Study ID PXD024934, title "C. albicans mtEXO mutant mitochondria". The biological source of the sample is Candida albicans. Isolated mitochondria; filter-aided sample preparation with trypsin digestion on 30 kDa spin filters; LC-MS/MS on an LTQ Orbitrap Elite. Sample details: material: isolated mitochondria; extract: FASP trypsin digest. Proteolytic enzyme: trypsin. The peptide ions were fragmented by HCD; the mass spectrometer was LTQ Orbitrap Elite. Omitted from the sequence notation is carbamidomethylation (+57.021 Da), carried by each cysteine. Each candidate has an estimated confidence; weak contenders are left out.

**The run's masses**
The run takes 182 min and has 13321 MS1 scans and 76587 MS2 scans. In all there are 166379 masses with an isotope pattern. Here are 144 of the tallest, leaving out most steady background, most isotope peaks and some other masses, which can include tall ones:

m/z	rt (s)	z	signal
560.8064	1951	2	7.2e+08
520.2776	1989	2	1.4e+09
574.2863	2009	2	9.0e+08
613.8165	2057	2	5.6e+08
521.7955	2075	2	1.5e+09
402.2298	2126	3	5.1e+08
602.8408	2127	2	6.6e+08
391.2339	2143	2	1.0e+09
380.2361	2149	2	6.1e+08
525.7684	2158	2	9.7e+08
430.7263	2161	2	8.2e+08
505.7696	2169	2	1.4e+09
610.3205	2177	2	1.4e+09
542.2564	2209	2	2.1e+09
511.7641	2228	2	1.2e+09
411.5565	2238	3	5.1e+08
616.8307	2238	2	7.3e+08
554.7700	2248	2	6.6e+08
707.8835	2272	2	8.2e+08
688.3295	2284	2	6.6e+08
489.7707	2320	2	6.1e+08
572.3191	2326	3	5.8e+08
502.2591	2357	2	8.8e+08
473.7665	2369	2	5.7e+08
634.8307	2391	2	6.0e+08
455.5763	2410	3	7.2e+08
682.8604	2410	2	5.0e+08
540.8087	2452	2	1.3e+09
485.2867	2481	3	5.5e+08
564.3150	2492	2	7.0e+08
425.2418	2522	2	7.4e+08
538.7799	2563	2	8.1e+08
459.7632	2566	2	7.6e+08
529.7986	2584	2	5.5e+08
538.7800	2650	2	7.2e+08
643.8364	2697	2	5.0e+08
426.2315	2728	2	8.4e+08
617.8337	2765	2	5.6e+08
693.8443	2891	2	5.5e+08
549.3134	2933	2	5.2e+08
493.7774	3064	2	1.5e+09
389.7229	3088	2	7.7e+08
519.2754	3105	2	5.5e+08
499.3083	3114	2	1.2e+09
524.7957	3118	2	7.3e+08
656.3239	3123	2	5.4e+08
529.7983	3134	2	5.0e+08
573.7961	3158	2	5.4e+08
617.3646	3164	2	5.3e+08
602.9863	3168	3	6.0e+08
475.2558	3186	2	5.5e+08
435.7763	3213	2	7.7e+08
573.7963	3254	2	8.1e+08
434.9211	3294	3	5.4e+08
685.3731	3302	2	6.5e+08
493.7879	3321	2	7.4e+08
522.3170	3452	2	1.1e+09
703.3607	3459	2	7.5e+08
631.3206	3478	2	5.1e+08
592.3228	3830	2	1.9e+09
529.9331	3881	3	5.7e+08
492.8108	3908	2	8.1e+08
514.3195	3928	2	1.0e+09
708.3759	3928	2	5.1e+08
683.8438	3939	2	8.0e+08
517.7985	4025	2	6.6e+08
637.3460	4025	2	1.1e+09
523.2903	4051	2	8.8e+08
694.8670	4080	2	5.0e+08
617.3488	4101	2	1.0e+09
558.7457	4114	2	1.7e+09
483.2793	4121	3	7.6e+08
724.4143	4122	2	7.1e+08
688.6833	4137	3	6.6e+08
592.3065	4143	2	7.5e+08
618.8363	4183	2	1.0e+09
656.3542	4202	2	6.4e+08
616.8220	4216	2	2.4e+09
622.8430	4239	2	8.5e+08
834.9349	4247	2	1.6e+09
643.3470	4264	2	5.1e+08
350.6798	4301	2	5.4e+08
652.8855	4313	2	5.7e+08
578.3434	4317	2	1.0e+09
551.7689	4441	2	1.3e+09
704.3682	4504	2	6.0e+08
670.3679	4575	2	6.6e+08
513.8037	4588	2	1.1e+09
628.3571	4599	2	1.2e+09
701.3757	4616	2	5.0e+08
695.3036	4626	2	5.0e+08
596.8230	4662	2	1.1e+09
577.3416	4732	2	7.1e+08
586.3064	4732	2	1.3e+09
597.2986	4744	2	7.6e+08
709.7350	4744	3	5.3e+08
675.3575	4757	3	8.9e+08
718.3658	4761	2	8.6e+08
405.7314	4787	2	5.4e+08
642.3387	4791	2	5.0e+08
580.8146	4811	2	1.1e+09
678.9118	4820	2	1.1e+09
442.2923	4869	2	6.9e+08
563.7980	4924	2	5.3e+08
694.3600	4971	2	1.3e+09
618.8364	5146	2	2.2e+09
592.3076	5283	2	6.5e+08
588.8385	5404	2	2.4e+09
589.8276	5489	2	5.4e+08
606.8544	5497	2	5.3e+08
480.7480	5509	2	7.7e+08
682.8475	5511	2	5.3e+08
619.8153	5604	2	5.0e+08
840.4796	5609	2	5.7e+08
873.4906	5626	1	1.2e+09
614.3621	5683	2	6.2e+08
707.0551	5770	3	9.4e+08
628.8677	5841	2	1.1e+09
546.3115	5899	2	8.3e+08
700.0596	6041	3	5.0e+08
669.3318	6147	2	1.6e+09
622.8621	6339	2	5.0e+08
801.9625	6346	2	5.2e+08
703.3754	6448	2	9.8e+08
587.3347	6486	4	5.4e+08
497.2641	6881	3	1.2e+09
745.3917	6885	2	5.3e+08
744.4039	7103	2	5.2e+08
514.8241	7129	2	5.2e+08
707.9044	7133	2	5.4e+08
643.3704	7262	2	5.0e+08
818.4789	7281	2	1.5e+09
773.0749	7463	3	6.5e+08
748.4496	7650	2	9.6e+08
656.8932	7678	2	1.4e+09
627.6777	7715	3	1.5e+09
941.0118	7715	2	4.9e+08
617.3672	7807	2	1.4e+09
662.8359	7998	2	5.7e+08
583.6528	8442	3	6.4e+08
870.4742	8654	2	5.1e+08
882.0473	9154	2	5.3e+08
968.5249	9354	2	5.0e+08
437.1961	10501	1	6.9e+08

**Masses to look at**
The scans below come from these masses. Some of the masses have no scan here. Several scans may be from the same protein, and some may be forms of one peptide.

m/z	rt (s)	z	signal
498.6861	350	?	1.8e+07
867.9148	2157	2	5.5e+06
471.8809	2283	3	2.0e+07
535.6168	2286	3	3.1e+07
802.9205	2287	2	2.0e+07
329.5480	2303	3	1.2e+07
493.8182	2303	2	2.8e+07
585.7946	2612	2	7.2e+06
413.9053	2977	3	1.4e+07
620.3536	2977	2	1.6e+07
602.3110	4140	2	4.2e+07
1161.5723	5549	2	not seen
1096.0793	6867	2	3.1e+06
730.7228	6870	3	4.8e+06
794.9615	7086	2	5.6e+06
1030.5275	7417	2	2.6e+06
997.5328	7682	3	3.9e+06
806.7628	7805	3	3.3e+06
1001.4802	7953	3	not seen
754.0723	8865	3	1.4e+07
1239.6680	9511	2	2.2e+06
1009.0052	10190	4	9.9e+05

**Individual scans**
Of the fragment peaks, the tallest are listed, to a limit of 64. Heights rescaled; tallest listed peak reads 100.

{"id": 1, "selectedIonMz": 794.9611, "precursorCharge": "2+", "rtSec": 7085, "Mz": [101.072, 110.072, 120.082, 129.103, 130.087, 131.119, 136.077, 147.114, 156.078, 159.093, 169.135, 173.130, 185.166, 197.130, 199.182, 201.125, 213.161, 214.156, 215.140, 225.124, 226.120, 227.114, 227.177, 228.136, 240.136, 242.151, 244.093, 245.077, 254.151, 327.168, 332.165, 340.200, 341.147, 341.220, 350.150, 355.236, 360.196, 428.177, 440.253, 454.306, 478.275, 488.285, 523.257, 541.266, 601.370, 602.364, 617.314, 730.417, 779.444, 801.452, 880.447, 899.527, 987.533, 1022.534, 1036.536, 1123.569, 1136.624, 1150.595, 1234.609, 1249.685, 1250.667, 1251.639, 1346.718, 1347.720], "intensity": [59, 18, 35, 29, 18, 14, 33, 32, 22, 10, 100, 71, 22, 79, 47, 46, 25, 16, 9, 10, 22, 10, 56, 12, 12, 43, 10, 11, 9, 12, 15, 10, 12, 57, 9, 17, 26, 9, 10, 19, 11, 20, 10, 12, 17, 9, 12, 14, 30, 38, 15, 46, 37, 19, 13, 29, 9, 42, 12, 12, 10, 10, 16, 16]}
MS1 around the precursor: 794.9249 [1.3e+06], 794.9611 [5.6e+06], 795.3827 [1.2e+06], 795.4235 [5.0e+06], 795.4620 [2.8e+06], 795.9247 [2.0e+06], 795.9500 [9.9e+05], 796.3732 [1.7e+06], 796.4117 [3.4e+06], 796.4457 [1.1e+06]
Peaks accounted for:
y1: 156.078
y2: 227.114
y3: 340.200
y8: 779.444
y10: 1022.534
b2: 213.161
b3: 341.220
b4: 454.306
a2: 185.166
Q immonium: 101.072
H immonium: 110.072
Rank 1: VLQLINEPSAALLAH (prob. 99%)
Source protein: Ssz1p (SSZ1, Q5A678)

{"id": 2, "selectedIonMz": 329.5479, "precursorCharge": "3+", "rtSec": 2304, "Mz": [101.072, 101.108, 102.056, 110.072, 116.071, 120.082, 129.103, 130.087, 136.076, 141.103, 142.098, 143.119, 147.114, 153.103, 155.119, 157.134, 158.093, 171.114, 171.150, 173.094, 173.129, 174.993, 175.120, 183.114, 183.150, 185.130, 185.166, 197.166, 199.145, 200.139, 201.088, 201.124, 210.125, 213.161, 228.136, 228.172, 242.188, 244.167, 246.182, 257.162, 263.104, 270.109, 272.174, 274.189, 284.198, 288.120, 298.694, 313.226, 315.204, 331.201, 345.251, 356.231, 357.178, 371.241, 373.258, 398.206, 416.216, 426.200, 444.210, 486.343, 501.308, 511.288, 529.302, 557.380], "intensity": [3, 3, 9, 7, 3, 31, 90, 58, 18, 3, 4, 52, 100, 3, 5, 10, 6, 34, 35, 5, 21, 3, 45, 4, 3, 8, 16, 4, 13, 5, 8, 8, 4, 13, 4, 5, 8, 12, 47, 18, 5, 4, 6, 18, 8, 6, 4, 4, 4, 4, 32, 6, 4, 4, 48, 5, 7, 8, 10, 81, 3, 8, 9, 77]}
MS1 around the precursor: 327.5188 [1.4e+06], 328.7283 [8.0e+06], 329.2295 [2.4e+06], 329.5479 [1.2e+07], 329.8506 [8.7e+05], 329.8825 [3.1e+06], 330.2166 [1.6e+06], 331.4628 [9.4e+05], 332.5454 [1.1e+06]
Peaks accounted for:
y1: 147.114
y2: 246.182
y3: 345.251
y3^2: 173.129
b2: 242.188
b3: 313.226
b5: 529.302
y1-18: 129.103
y1-17: 130.087
y2-18: 228.172
b5-18: 511.288
a5: 501.308
int AES-18: 270.109
int AES: 288.120
int KAES: 416.216
K immonium: 101.108
E immonium: 102.056
Rank 1: LKAESIVVK (prob. 99%)
Source protein: Ssz1p (SSZ1, Q5A678)

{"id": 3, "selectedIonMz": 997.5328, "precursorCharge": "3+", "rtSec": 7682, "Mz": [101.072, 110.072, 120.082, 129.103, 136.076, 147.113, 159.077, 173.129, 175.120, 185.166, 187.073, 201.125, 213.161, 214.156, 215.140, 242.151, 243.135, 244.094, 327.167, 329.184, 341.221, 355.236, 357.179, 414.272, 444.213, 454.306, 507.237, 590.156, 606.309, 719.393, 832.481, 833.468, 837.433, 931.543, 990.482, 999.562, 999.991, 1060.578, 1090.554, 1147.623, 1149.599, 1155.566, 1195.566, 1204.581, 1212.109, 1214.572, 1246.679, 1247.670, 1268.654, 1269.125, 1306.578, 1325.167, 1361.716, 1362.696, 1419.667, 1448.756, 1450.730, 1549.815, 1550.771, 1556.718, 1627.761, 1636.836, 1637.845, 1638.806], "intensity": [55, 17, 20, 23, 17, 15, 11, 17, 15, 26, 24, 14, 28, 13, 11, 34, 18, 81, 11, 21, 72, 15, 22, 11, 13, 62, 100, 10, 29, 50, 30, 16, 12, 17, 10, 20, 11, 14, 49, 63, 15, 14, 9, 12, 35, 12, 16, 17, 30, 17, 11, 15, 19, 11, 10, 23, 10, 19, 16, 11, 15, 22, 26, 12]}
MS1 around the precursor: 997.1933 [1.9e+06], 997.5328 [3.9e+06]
Peaks accounted for:
y1: 147.113
y8: 990.482
y11: 1306.578
y12: 1419.667
y13: 1556.718
y14: 1627.761
y20^2: 1090.554
y22^2: 1212.109
y23^2: 1268.654
y24^2: 1325.167
b2: 213.161
b3: 341.221
b4: 454.306
y1-18: 129.103
a2: 185.166
int PSAA: 327.167
int LSQ: 329.184
int LQL: 355.236
int INE: 357.179
int LSQD: 444.213
Q immonium: 101.072
H immonium: 110.072
Rank 1: VLQLINEPSAALLAHLSNDEDRLSQDK at M+1 (prob. 90%)
Source protein: Ssz1p (SSZ1, Q5A678)

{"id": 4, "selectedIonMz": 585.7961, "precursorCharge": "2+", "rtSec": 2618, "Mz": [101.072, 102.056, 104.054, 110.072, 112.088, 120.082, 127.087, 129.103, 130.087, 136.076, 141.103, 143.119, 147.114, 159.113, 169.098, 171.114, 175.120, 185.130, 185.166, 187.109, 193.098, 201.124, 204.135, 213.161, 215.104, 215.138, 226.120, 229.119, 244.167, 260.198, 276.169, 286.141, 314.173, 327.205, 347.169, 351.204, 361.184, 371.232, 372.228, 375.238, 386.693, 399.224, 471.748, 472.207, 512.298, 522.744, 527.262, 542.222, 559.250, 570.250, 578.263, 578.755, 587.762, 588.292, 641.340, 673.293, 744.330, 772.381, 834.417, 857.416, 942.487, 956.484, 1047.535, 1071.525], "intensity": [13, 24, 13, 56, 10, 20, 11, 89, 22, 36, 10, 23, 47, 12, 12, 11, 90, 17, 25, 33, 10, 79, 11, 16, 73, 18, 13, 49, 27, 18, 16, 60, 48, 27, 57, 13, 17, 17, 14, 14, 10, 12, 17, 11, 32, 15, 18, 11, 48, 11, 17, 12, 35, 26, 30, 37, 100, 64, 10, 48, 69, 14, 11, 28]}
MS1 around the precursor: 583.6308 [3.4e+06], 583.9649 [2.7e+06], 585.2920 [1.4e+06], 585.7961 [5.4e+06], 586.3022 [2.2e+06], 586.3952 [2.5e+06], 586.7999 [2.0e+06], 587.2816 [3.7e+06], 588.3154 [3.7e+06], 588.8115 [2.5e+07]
Peaks accounted for:
y1: 175.120
y3: 347.169
y5: 559.250
y6: 673.293
y7: 744.330
y8: 857.416
y9: 956.484
b2: 215.104
b3: 314.173
y5-17: 542.222
a2: 187.109
R-17 immonium: 112.088
Rank 1: VDVIANPDGDR (prob. 99%)
Source protein: Ssz1p (SSZ1, Q5A678)
Looks chimeric with: VEGIMEHVTR, charge 2, m/z 585.80; its peaks: b2 229.119, y2 276.169, b3 286.141, y3 375.238, b4 399.224, y4 512.298, y5 641.340, y6 772.381, y8 942.487, y9 1071.525

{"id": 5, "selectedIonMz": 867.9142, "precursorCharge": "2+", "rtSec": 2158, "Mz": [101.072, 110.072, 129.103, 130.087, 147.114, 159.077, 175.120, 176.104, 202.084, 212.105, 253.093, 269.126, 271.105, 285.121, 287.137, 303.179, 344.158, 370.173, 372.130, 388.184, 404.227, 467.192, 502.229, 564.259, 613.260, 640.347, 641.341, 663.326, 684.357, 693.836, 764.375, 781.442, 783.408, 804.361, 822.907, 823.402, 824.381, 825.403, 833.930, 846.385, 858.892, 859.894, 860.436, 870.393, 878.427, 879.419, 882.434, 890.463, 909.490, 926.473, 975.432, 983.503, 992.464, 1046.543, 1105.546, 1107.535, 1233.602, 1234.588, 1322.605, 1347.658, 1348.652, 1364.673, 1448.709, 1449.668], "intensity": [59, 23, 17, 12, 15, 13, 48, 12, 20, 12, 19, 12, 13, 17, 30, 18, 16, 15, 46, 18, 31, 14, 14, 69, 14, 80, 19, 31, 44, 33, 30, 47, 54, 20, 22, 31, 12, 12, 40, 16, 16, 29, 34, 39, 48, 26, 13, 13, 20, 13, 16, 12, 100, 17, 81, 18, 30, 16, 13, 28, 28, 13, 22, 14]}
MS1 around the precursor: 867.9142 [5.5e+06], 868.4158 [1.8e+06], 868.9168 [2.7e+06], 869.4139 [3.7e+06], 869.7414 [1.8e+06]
Peaks accounted for:
y1: 175.120
y2: 303.179
y3: 404.227
y4: 564.259
y5: 663.326
y6: 764.375
y7: 878.427
y8: 992.464
y9: 1105.546
y10: 1233.602
y11: 1347.658
y12: 1448.709
b2: 159.077
b3: 287.137
b4: 388.184
b5: 502.229
y8-17: 975.432
b3-18: 269.126
b4-18: 370.173
b6-17: 613.260
int QTN: 344.158
Q immonium: 101.072
y11 iso1: 1348.652
Rank 1: TGQTNQLNNTVCTQR (prob. 99%)
Source protein: tRNA N6-adenosine threonylcarbamoyltransferase (KAE1, Q5A6A4)

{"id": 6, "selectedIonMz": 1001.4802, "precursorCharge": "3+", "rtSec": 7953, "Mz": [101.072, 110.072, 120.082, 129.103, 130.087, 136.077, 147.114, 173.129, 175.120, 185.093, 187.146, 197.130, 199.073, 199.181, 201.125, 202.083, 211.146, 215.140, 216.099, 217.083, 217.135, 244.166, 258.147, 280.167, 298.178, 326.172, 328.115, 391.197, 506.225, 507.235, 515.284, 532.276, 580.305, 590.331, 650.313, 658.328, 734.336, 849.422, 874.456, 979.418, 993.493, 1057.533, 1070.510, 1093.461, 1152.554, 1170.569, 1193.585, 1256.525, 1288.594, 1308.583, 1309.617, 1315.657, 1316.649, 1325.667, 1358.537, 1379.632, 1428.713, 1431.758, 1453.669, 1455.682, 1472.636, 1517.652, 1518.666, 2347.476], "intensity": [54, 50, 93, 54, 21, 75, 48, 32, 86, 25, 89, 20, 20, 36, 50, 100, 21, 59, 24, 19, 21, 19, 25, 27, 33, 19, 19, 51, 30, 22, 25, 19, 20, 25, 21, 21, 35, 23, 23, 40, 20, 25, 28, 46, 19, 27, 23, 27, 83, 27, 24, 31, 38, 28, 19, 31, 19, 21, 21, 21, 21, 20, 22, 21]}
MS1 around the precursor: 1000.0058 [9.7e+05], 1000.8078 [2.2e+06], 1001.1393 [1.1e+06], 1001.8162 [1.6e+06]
Peaks accounted for:
y1: 175.120
y5: 590.331
y7: 874.456
y10: 1193.585
y11: 1308.583
y12: 1379.632
b2: 215.140
b5: 515.284
b2-18: 197.130
a2: 187.146
Q immonium: 101.072
H immonium: 110.072
F immonium: 120.082
Rank 1: TLSNVQTSTCSIESLADGFDFHTSINR at M+2 (prob. 90%)
Source protein: Ssz1p (SSZ1, Q5A678)

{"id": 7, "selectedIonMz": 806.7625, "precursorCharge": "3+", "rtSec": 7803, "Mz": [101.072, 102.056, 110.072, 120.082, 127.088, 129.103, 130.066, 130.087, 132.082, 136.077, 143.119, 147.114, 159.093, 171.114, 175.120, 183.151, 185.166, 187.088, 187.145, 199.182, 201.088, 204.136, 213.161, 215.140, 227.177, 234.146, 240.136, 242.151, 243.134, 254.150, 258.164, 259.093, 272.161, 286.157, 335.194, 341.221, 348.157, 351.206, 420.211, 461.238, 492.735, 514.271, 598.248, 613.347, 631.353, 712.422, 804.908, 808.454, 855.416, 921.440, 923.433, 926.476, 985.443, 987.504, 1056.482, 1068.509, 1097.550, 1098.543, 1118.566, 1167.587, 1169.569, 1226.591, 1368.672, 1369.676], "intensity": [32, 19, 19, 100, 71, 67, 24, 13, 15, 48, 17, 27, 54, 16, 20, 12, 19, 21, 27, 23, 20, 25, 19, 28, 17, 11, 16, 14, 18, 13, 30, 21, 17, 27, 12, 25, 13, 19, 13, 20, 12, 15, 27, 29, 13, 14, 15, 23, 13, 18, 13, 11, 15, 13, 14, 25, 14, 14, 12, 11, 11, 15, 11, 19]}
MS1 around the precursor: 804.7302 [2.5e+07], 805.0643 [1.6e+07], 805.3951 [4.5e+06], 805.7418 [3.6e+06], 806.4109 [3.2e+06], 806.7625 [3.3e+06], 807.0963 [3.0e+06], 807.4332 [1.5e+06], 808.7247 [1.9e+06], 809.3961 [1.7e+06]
Against scan 1, the neutral mass is about 829.36 Da heavier. Recurring here: scan 1's b2 and b3. Shifted by that mass: that scan's y1 to 985.443 (y8 here), y2 to 1056.482 (y9 here), y3 to 1169.569 (y10 here).
Peaks accounted for:
y1: 175.120
y8: 985.443
y9: 1056.482
y10: 1169.569
y15^2: 804.908
b2: 213.161
b3: 341.221
a2: 185.166
Q immonium: 101.072
E immonium: 102.056
H immonium: 110.072
Rank 1: VLQLINEPSAALLAHLSNDEDR (prob. 90%)
Source protein: Ssz1p (SSZ1, Q5A678)

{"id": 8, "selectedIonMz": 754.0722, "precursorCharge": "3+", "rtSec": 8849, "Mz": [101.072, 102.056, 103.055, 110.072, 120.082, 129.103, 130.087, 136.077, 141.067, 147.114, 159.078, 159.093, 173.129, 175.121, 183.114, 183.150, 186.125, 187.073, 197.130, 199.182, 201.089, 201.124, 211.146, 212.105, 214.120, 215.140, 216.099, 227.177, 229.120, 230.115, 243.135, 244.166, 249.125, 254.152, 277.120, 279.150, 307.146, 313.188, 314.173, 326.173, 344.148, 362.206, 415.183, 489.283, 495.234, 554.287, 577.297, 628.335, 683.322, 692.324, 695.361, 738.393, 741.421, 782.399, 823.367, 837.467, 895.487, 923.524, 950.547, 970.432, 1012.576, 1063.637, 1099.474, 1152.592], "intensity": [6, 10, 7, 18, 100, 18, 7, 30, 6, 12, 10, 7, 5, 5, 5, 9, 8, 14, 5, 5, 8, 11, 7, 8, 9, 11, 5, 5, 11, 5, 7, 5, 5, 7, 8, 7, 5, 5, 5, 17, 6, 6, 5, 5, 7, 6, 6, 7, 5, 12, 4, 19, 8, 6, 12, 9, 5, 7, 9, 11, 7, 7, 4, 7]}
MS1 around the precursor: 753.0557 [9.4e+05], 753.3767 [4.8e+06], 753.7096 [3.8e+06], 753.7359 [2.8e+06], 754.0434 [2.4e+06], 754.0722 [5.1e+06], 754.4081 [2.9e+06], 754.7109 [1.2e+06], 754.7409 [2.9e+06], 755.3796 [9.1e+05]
Peaks accounted for:
y1: 147.114
y2: 244.166
y8: 738.393
y9: 837.467
y10: 950.547
y11: 1063.637
b2: 187.073
b4: 415.183
y1-18: 129.103
y1-17: 130.087
a2: 159.078
E immonium: 102.056
H immonium: 110.072
Rank 1: ADLDPLDIDEVLLVGGAAHTPK at M+1 (prob. 90%)
Source protein: Ssz1p (SSZ1, Q5A678)

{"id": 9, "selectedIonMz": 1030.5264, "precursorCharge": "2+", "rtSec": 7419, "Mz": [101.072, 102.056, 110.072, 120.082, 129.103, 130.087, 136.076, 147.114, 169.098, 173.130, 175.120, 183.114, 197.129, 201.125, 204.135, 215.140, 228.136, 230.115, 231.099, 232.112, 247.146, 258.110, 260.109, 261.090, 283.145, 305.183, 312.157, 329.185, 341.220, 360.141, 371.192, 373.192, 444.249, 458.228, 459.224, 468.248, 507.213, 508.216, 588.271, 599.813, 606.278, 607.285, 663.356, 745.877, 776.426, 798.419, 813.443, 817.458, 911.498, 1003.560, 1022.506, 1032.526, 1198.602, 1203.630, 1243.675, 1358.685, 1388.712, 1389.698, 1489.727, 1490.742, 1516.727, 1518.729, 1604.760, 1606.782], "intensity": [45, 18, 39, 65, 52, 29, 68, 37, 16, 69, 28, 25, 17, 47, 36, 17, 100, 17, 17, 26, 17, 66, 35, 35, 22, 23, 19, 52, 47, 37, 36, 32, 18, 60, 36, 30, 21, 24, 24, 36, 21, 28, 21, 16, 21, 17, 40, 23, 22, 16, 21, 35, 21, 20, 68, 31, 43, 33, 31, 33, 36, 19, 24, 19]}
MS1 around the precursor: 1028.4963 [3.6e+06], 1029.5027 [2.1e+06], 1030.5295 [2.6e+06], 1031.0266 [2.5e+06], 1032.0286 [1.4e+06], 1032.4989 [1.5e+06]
Peaks accounted for:
y1: 147.114
y2: 204.135
y3: 305.183
y4: 468.248
y7: 817.458
y11: 1243.675
b2: 201.125
b3: 329.185
b4: 458.228
y1-18: 129.103
y1-17: 130.087
b2-18: 183.114
b3-17: 312.157
a2: 173.130
int IQE: 371.192
Q immonium: 101.072
E immonium: 102.056
H immonium: 110.072
Y immonium: 136.076
Rank 1: SIQELMDPLTDHVIYTGK (prob. 99%)
Source protein: NADH kinase (POS5, Q5ADP1)

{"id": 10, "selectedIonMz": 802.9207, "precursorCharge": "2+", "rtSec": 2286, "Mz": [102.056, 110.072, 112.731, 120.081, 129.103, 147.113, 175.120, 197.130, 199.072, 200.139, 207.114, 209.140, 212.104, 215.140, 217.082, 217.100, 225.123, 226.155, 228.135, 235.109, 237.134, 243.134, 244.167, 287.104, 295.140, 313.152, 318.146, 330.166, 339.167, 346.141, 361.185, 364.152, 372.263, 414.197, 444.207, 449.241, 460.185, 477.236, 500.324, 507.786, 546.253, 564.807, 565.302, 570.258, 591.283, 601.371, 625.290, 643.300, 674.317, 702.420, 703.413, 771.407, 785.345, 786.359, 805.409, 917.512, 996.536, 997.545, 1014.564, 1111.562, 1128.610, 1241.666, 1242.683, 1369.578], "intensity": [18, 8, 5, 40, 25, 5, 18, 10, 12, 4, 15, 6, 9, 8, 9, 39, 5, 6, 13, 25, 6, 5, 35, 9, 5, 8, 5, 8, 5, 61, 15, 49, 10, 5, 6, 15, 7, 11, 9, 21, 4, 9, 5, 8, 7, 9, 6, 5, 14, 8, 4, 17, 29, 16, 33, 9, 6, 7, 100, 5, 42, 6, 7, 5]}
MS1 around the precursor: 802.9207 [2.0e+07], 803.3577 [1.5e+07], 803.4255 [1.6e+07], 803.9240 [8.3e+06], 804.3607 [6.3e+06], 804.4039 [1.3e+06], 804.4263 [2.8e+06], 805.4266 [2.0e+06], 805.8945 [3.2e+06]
Peaks accounted for:
y1: 147.113
y2: 244.167
y3: 372.263
y5: 500.324
y6: 601.371
y7: 702.420
y9: 917.512
y10: 1014.564
y10^2: 507.786
y11: 1128.610
y11^2: 564.807
b2: 235.109
b3: 364.152
b4: 477.236
b5: 591.283
y1-18: 129.103
y2-18: 226.155
y10-17: 997.545
b2-18: 217.100
b3-18: 346.141
b7-17: 785.345
a2: 207.114
a4: 449.241
int SE-18: 199.072
int AK: 200.139
int NP: 212.104
int EI-28: 215.140
int SE: 217.082
int EI-18: 225.123
int IN: 228.135
int EI: 243.134
int PNT-18: 295.140
int PNT: 313.152
int SEI: 330.166
E immonium: 102.056
F immonium: 120.081
Rank 1: FSEINPNTTTGAKPK (prob. 99%)
Source protein: Ssz1p (SSZ1, Q5A678)

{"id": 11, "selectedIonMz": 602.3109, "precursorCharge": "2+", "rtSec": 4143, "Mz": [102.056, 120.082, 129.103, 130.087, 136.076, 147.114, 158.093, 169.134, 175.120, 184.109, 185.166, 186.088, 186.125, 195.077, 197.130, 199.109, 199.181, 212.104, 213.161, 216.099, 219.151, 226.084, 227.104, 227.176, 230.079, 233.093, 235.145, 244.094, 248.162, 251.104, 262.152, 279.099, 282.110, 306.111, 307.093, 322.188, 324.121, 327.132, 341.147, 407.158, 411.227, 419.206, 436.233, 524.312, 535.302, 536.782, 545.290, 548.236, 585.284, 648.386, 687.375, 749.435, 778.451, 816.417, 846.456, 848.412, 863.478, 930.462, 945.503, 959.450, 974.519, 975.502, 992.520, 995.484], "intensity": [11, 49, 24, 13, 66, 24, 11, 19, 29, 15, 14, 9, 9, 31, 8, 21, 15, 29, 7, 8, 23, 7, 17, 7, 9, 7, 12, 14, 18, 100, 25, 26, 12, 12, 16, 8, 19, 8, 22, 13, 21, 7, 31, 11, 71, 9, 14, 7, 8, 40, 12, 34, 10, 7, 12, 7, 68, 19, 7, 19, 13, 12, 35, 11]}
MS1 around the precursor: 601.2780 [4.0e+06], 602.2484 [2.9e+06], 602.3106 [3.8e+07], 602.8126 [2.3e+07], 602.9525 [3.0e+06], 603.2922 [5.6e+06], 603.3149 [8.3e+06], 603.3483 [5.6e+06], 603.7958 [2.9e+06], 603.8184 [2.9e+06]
Peaks accounted for:
y1: 175.120
y2: 322.188
y3: 436.233
y4: 535.302
y5: 648.386
y6: 749.435
y7: 863.478
y8: 992.520
y9^2: 545.290
b2: 212.104
b3: 341.147
y1-17: 158.093
y3-17: 419.206
y7-17: 846.456
y8-18: 974.519
y8-17: 975.502
y9-17^2: 536.782
b2-17: 195.077
b3-17: 324.121
a2: 184.109
int IV-28: 185.166
int PE-28: 199.109
int IV: 213.161
int NT: 216.099
int EN-18: 226.084
int PE: 227.104
int EN: 244.094
E immonium: 102.056
F immonium: 120.082
Rank 1: NPENTIVNFR (prob. 99%)
Source protein: Ssz1p (SSZ1, Q5A678)

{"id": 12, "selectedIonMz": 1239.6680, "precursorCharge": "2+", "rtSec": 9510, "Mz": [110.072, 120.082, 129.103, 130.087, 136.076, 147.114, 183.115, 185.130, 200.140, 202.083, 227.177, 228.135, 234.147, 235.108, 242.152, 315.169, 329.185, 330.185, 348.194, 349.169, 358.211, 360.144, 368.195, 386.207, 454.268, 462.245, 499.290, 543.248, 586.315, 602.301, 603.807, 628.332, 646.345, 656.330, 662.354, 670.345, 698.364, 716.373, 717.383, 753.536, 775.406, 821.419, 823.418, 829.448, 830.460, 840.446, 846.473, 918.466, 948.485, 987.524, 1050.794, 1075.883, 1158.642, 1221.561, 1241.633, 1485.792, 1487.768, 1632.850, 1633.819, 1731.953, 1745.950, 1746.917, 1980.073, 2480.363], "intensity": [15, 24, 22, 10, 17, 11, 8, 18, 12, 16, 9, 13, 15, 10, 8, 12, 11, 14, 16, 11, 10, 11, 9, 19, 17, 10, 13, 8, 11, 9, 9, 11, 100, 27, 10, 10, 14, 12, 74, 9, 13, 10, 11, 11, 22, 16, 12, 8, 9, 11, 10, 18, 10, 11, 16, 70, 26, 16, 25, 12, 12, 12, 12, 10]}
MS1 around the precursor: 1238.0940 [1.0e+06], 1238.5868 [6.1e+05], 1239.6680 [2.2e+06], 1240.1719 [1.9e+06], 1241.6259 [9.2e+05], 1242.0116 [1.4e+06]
Peaks accounted for:
y1: 147.114
y2: 234.147
y3: 349.169
y6: 646.345
y7: 717.383
y8: 830.460
y11: 1158.642
y14: 1485.792
y15: 1632.850
y16: 1745.950
y18: 1980.073
b2: 185.130
b4: 386.207
b5: 499.290
b6: 586.315
b8: 846.473
y1-18: 129.103
y1-17: 130.087
y6-18: 628.332
b4-18: 368.195
b7-17: 716.373
b8-17: 829.448
a4: 358.211
int NI-28: 200.140
int SN: 202.083
int II: 227.177
int NI: 228.135
int SF: 235.108
int SNI: 315.169
int TNI: 329.185
int ISF-18: 330.185
int ISF: 348.194
int PETTN: 543.248
int PETTNI: 656.330
F immonium: 120.082
Rank 1: LASNISFLFPETTNIIAPSLDSK (prob. 99%)
Source protein: Ssz1p (SSZ1, Q5A678)

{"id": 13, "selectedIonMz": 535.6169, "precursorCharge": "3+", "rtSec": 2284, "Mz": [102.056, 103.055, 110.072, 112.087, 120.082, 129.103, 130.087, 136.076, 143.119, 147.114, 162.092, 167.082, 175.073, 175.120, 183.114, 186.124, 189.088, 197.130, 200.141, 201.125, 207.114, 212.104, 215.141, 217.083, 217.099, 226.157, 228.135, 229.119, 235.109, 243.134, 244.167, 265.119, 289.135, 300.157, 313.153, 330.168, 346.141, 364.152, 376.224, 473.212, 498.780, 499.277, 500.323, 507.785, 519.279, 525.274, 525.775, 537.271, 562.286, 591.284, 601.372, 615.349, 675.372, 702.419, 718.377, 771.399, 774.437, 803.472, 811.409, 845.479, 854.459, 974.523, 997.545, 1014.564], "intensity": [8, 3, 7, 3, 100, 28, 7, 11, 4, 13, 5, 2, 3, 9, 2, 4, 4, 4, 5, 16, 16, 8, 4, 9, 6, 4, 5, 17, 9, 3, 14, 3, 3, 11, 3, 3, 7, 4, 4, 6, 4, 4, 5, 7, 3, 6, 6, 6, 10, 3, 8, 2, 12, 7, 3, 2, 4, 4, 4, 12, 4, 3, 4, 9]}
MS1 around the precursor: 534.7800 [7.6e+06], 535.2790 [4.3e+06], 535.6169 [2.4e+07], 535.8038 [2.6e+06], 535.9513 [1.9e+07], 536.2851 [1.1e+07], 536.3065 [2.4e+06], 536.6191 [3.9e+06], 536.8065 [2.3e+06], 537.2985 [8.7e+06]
The same neutral mass as scan 10, at another charge and at about the same time. Shared peaks include scan 10's b5, y1, y2, y5, y6, y7, y10 and y10^2.
Peaks accounted for:
y1: 147.114
y2: 244.167
y5: 500.323
y6: 601.372
y7: 702.419
y8: 803.472
y10: 1014.564
y10^2: 507.785
b2: 235.109
b3: 364.152
b5: 591.284
y1-18: 129.103
y1-17: 130.087
y2-18: 226.157
y10-17: 997.545
y10-18^2: 498.780
y10-17^2: 499.277
b2-18: 217.099
b3-18: 346.141
a2: 207.114
int SE-28: 189.088
int AK: 200.141
int NP: 212.104
int EI-28: 215.141
int SE: 217.083
int IN: 228.135
int EI: 243.134
int PNT: 313.153
int SEI: 330.168
E immonium: 102.056
F immonium: 120.082
Rank 1: FSEINPNTTTGAKPK (prob. 99%)
Source protein: Ssz1p (SSZ1, Q5A678)

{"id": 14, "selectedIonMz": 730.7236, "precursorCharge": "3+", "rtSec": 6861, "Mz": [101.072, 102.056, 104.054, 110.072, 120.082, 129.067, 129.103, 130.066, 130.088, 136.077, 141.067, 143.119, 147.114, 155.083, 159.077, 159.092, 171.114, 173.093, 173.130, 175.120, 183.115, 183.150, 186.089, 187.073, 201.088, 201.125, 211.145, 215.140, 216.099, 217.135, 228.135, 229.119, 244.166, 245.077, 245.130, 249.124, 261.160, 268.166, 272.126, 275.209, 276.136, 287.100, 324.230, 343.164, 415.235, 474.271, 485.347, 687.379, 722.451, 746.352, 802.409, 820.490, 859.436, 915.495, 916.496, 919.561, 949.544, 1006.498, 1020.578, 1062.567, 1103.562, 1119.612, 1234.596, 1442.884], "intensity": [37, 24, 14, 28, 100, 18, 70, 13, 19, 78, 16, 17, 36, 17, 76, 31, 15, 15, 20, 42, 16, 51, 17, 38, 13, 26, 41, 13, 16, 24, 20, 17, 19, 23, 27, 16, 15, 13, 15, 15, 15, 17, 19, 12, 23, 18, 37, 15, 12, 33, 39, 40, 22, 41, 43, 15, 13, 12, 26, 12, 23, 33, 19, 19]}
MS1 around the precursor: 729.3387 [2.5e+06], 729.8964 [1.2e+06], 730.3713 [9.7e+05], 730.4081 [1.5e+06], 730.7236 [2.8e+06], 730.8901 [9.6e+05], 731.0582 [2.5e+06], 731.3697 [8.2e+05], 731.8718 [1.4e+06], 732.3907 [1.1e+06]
Peaks accounted for:
y1: 147.114
y2: 275.209
y4: 485.347
y7: 820.490
y8: 949.544
y9: 1020.578
b2: 187.073
y1-18: 129.103
y1-17: 130.088
a2: 159.077
int DGN: 287.100
int PIL: 324.230
Q immonium: 101.072
E immonium: 102.056
F immonium: 120.082
Y immonium: 136.077
Rank 1: DADGNFQPILVAETAYPIKK (prob. 90%)
Source protein: Ssz1p (SSZ1, Q5A678)

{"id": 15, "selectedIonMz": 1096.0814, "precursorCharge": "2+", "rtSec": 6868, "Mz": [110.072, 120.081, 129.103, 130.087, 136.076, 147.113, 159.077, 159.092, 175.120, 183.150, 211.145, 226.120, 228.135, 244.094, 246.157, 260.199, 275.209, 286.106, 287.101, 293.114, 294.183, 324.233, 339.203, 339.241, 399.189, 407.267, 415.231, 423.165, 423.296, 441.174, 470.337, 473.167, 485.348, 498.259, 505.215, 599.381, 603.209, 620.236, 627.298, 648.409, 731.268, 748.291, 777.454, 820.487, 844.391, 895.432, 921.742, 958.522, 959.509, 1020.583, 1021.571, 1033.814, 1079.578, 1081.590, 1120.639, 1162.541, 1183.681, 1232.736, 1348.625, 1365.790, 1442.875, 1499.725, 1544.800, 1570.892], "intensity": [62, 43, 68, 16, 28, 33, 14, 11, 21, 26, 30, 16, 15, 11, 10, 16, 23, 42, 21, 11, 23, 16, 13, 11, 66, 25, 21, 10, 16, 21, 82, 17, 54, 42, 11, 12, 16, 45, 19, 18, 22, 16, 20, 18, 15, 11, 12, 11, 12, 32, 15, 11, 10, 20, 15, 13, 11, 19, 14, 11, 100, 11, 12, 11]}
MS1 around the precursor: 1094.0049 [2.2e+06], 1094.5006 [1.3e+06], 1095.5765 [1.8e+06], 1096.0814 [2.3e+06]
Peaks accounted for:
y1: 147.113
y2: 275.209
y4: 485.348
y5: 648.409
y7: 820.487
y9: 1020.583
y11: 1232.736
y13: 1442.875
b5: 473.167
b6: 620.236
b7: 748.291
y1-18: 129.103
y1-17: 130.087
y14-17^2: 777.454
b6-17: 603.209
b7-17: 731.268
a2: 159.077
int ADG: 244.094
int DGN: 287.101
int QPI: 339.203
int PIK: 339.241
int PILV: 423.296
F immonium: 120.081
Y immonium: 136.076
Rank 1: DADGNFQPILVAETAYPIKK at M+1 (prob. 99%)
Source protein: Ssz1p (SSZ1, Q5A678)

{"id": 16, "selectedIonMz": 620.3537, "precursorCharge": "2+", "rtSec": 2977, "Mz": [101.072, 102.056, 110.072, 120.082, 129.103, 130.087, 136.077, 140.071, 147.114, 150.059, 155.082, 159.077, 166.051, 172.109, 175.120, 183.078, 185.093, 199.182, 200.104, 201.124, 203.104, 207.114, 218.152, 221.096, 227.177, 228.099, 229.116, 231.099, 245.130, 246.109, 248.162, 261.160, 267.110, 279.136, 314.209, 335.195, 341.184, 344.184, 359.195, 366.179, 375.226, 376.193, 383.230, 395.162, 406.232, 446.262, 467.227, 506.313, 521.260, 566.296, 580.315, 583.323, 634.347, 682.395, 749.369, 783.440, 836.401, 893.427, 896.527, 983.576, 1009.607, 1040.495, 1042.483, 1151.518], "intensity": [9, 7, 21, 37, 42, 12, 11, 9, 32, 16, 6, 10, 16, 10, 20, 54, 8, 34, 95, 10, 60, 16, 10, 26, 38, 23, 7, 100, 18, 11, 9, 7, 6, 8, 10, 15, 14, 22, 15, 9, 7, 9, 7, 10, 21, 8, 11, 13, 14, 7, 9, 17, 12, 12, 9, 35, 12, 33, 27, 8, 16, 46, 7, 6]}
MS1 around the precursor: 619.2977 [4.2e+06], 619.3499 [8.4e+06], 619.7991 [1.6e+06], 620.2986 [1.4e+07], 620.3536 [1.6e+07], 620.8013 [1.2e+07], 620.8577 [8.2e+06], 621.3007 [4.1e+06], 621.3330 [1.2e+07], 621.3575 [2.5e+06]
Peaks accounted for:
y1: 147.114
y2: 218.152
y4: 446.262
y5: 583.323
y6: 682.395
y7: 783.440
y8: 896.527
y9: 1009.607
b2: 231.099
b3: 344.184
y1-18: 129.103
y1-17: 130.087
y2-17: 201.124
y5-17: 566.296
a2: 203.104
int LTV: 314.209
int VHE: 366.179
int TVHE: 467.227
E immonium: 102.056
H immonium: 110.072
Rank 1: TEILTVHEVAK (prob. 99%)
Source protein: Ssz1p (SSZ1, Q5A678)

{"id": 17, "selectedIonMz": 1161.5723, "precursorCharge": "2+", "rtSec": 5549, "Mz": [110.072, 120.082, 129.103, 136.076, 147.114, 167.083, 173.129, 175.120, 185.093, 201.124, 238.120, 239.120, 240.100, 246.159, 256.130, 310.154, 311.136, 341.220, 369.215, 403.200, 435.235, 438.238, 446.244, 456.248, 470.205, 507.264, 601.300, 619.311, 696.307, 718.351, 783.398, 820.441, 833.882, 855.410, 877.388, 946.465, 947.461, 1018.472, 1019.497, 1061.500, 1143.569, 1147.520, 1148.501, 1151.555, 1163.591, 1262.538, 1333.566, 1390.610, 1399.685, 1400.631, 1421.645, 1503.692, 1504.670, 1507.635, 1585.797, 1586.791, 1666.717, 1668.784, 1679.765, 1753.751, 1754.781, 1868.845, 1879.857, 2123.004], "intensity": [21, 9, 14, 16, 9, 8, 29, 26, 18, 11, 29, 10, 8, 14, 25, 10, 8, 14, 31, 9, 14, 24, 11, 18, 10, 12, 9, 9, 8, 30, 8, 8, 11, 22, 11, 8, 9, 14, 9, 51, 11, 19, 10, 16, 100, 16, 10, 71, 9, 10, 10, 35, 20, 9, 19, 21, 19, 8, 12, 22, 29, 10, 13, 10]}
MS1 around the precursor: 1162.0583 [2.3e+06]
Peaks accounted for:
y1: 175.120
y2: 246.159
y4: 446.244
y7: 718.351
y8: 855.410
y9: 1018.472
y10: 1147.520
y11: 1262.538
y12: 1333.566
y13: 1390.610
y14: 1503.692
y15^2: 833.882
y16^2: 877.388
y20^2: 1061.500
b2: 201.124
b5: 456.248
b5-18: 438.238
a2: 173.129
int PS-18: 167.083
int PS: 185.093
int PSA-18: 238.120
int PSA: 256.130
int IPSA: 369.215
int PSALSY: 619.311
H immonium: 110.072
Y immonium: 136.076
Rank 1: SIPSALSYIGADEYHGSQAEAR (prob. 90%)
Source protein: Ssz1p (SSZ1, Q5A678)

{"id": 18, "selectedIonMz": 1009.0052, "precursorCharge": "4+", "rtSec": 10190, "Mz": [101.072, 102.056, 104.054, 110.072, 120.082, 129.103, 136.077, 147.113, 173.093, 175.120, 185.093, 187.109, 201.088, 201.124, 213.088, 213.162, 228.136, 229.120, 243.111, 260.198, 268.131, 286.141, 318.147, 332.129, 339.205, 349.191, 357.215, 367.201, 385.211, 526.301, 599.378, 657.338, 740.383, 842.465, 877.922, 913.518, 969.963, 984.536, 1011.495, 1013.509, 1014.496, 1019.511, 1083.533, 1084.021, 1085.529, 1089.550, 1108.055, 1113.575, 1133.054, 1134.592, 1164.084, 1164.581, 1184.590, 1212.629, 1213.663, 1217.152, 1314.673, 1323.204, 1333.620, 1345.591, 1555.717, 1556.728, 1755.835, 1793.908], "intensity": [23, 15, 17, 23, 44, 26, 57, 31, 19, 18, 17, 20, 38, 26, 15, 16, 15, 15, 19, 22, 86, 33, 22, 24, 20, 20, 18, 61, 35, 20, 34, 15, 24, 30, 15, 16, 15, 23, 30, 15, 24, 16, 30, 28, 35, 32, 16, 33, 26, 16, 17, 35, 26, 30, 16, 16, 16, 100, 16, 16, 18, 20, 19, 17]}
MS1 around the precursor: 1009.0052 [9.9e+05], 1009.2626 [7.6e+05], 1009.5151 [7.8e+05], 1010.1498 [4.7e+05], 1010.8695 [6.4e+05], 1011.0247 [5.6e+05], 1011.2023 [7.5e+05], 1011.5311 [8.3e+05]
Peaks accounted for:
y1: 147.113
y2: 260.198
y4: 526.301
y5: 657.338
y8: 1014.496
y10: 1184.590
y13: 1556.728
b2: 201.088
b3: 332.129
b9: 1085.529
b14^2: 877.922
b16^2: 969.963
b18^2: 1083.533
b19^2: 1133.054
y1-18: 129.103
y21-18^2: 1212.629
a1: 102.056
a2: 173.093
int VAD: 286.141
Q immonium: 101.072
M immonium: 104.054
H immonium: 110.072
F immonium: 120.082
Y immonium: 136.077
Rank 1: EAMIEFINHLHQQYPSINVIVN[+0.9840]QEVADELMHELK (prob. 70%); alternatively EAMIEFINHLHQQYPSINVIVNQ[+0.9840]EVADELMHELK (prob. 15%)
Source protein: NADH kinase (POS5, Q5ADP1)

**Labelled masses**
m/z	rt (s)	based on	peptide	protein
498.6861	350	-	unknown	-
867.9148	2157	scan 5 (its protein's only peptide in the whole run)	TGQTNQLNNTVCTQR	KAE1 (rests on one peptide)
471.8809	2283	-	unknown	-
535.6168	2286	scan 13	FSEINPNTTTGAKPK	SSZ1
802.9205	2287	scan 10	FSEINPNTTTGAKPK	SSZ1
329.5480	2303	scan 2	LKAESIVVK	SSZ1
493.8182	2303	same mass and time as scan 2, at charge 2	LKAESIVVK	SSZ1
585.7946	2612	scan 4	VDVIANPDGDR	SSZ1
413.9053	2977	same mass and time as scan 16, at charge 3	TEILTVHEVAK	SSZ1
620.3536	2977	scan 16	TEILTVHEVAK	SSZ1
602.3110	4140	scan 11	NPENTIVNFR	SSZ1
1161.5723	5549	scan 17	SIPSALSYIGADEYHGSQAEAR	SSZ1
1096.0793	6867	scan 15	DADGNFQPILVAETAYPIKK at M+1	SSZ1
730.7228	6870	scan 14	DADGNFQPILVAETAYPIKK	SSZ1
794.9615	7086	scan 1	VLQLINEPSAALLAH	SSZ1
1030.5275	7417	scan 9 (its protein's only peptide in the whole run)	SIQELMDPLTDHVIYTGK	POS5 (rests on one peptide)
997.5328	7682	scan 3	VLQLINEPSAALLAHLSNDEDRLSQDK at M+1	SSZ1
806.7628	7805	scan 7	VLQLINEPSAALLAHLSNDEDR	SSZ1
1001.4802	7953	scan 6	TLSNVQTSTCSIESLADGFDFHTSINR at M+2	SSZ1
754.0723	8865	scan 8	ADLDPLDIDEVLLVGGAAHTPK at M+1	SSZ1
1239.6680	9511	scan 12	LASNISFLFPETTNIIAPSLDSK	SSZ1
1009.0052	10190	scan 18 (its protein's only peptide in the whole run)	EAMIEFINHLHQQYPSINVIVN[+0.9840]QEVADELMHELK (uncertain)	POS5 (rests on one peptide)

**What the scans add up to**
- Scans 1, 2, 3, 4, 6, 7, 8, 10, 11, 12, 13, 14, 15, 16 and 17: 13 peptides of Ssz1p (SSZ1, Q5A678). These scans cover residues 24-56, 60-69, 76-90, 106-116, 164-190, 260-268, 270-296, 321-365 and 414-433 of its 540 residues.
- Scans 9 and 18: 2 peptides of NADH kinase (POS5, Q5ADP1). These scans cover residues 127-160 and 172-189 of its 522 residues.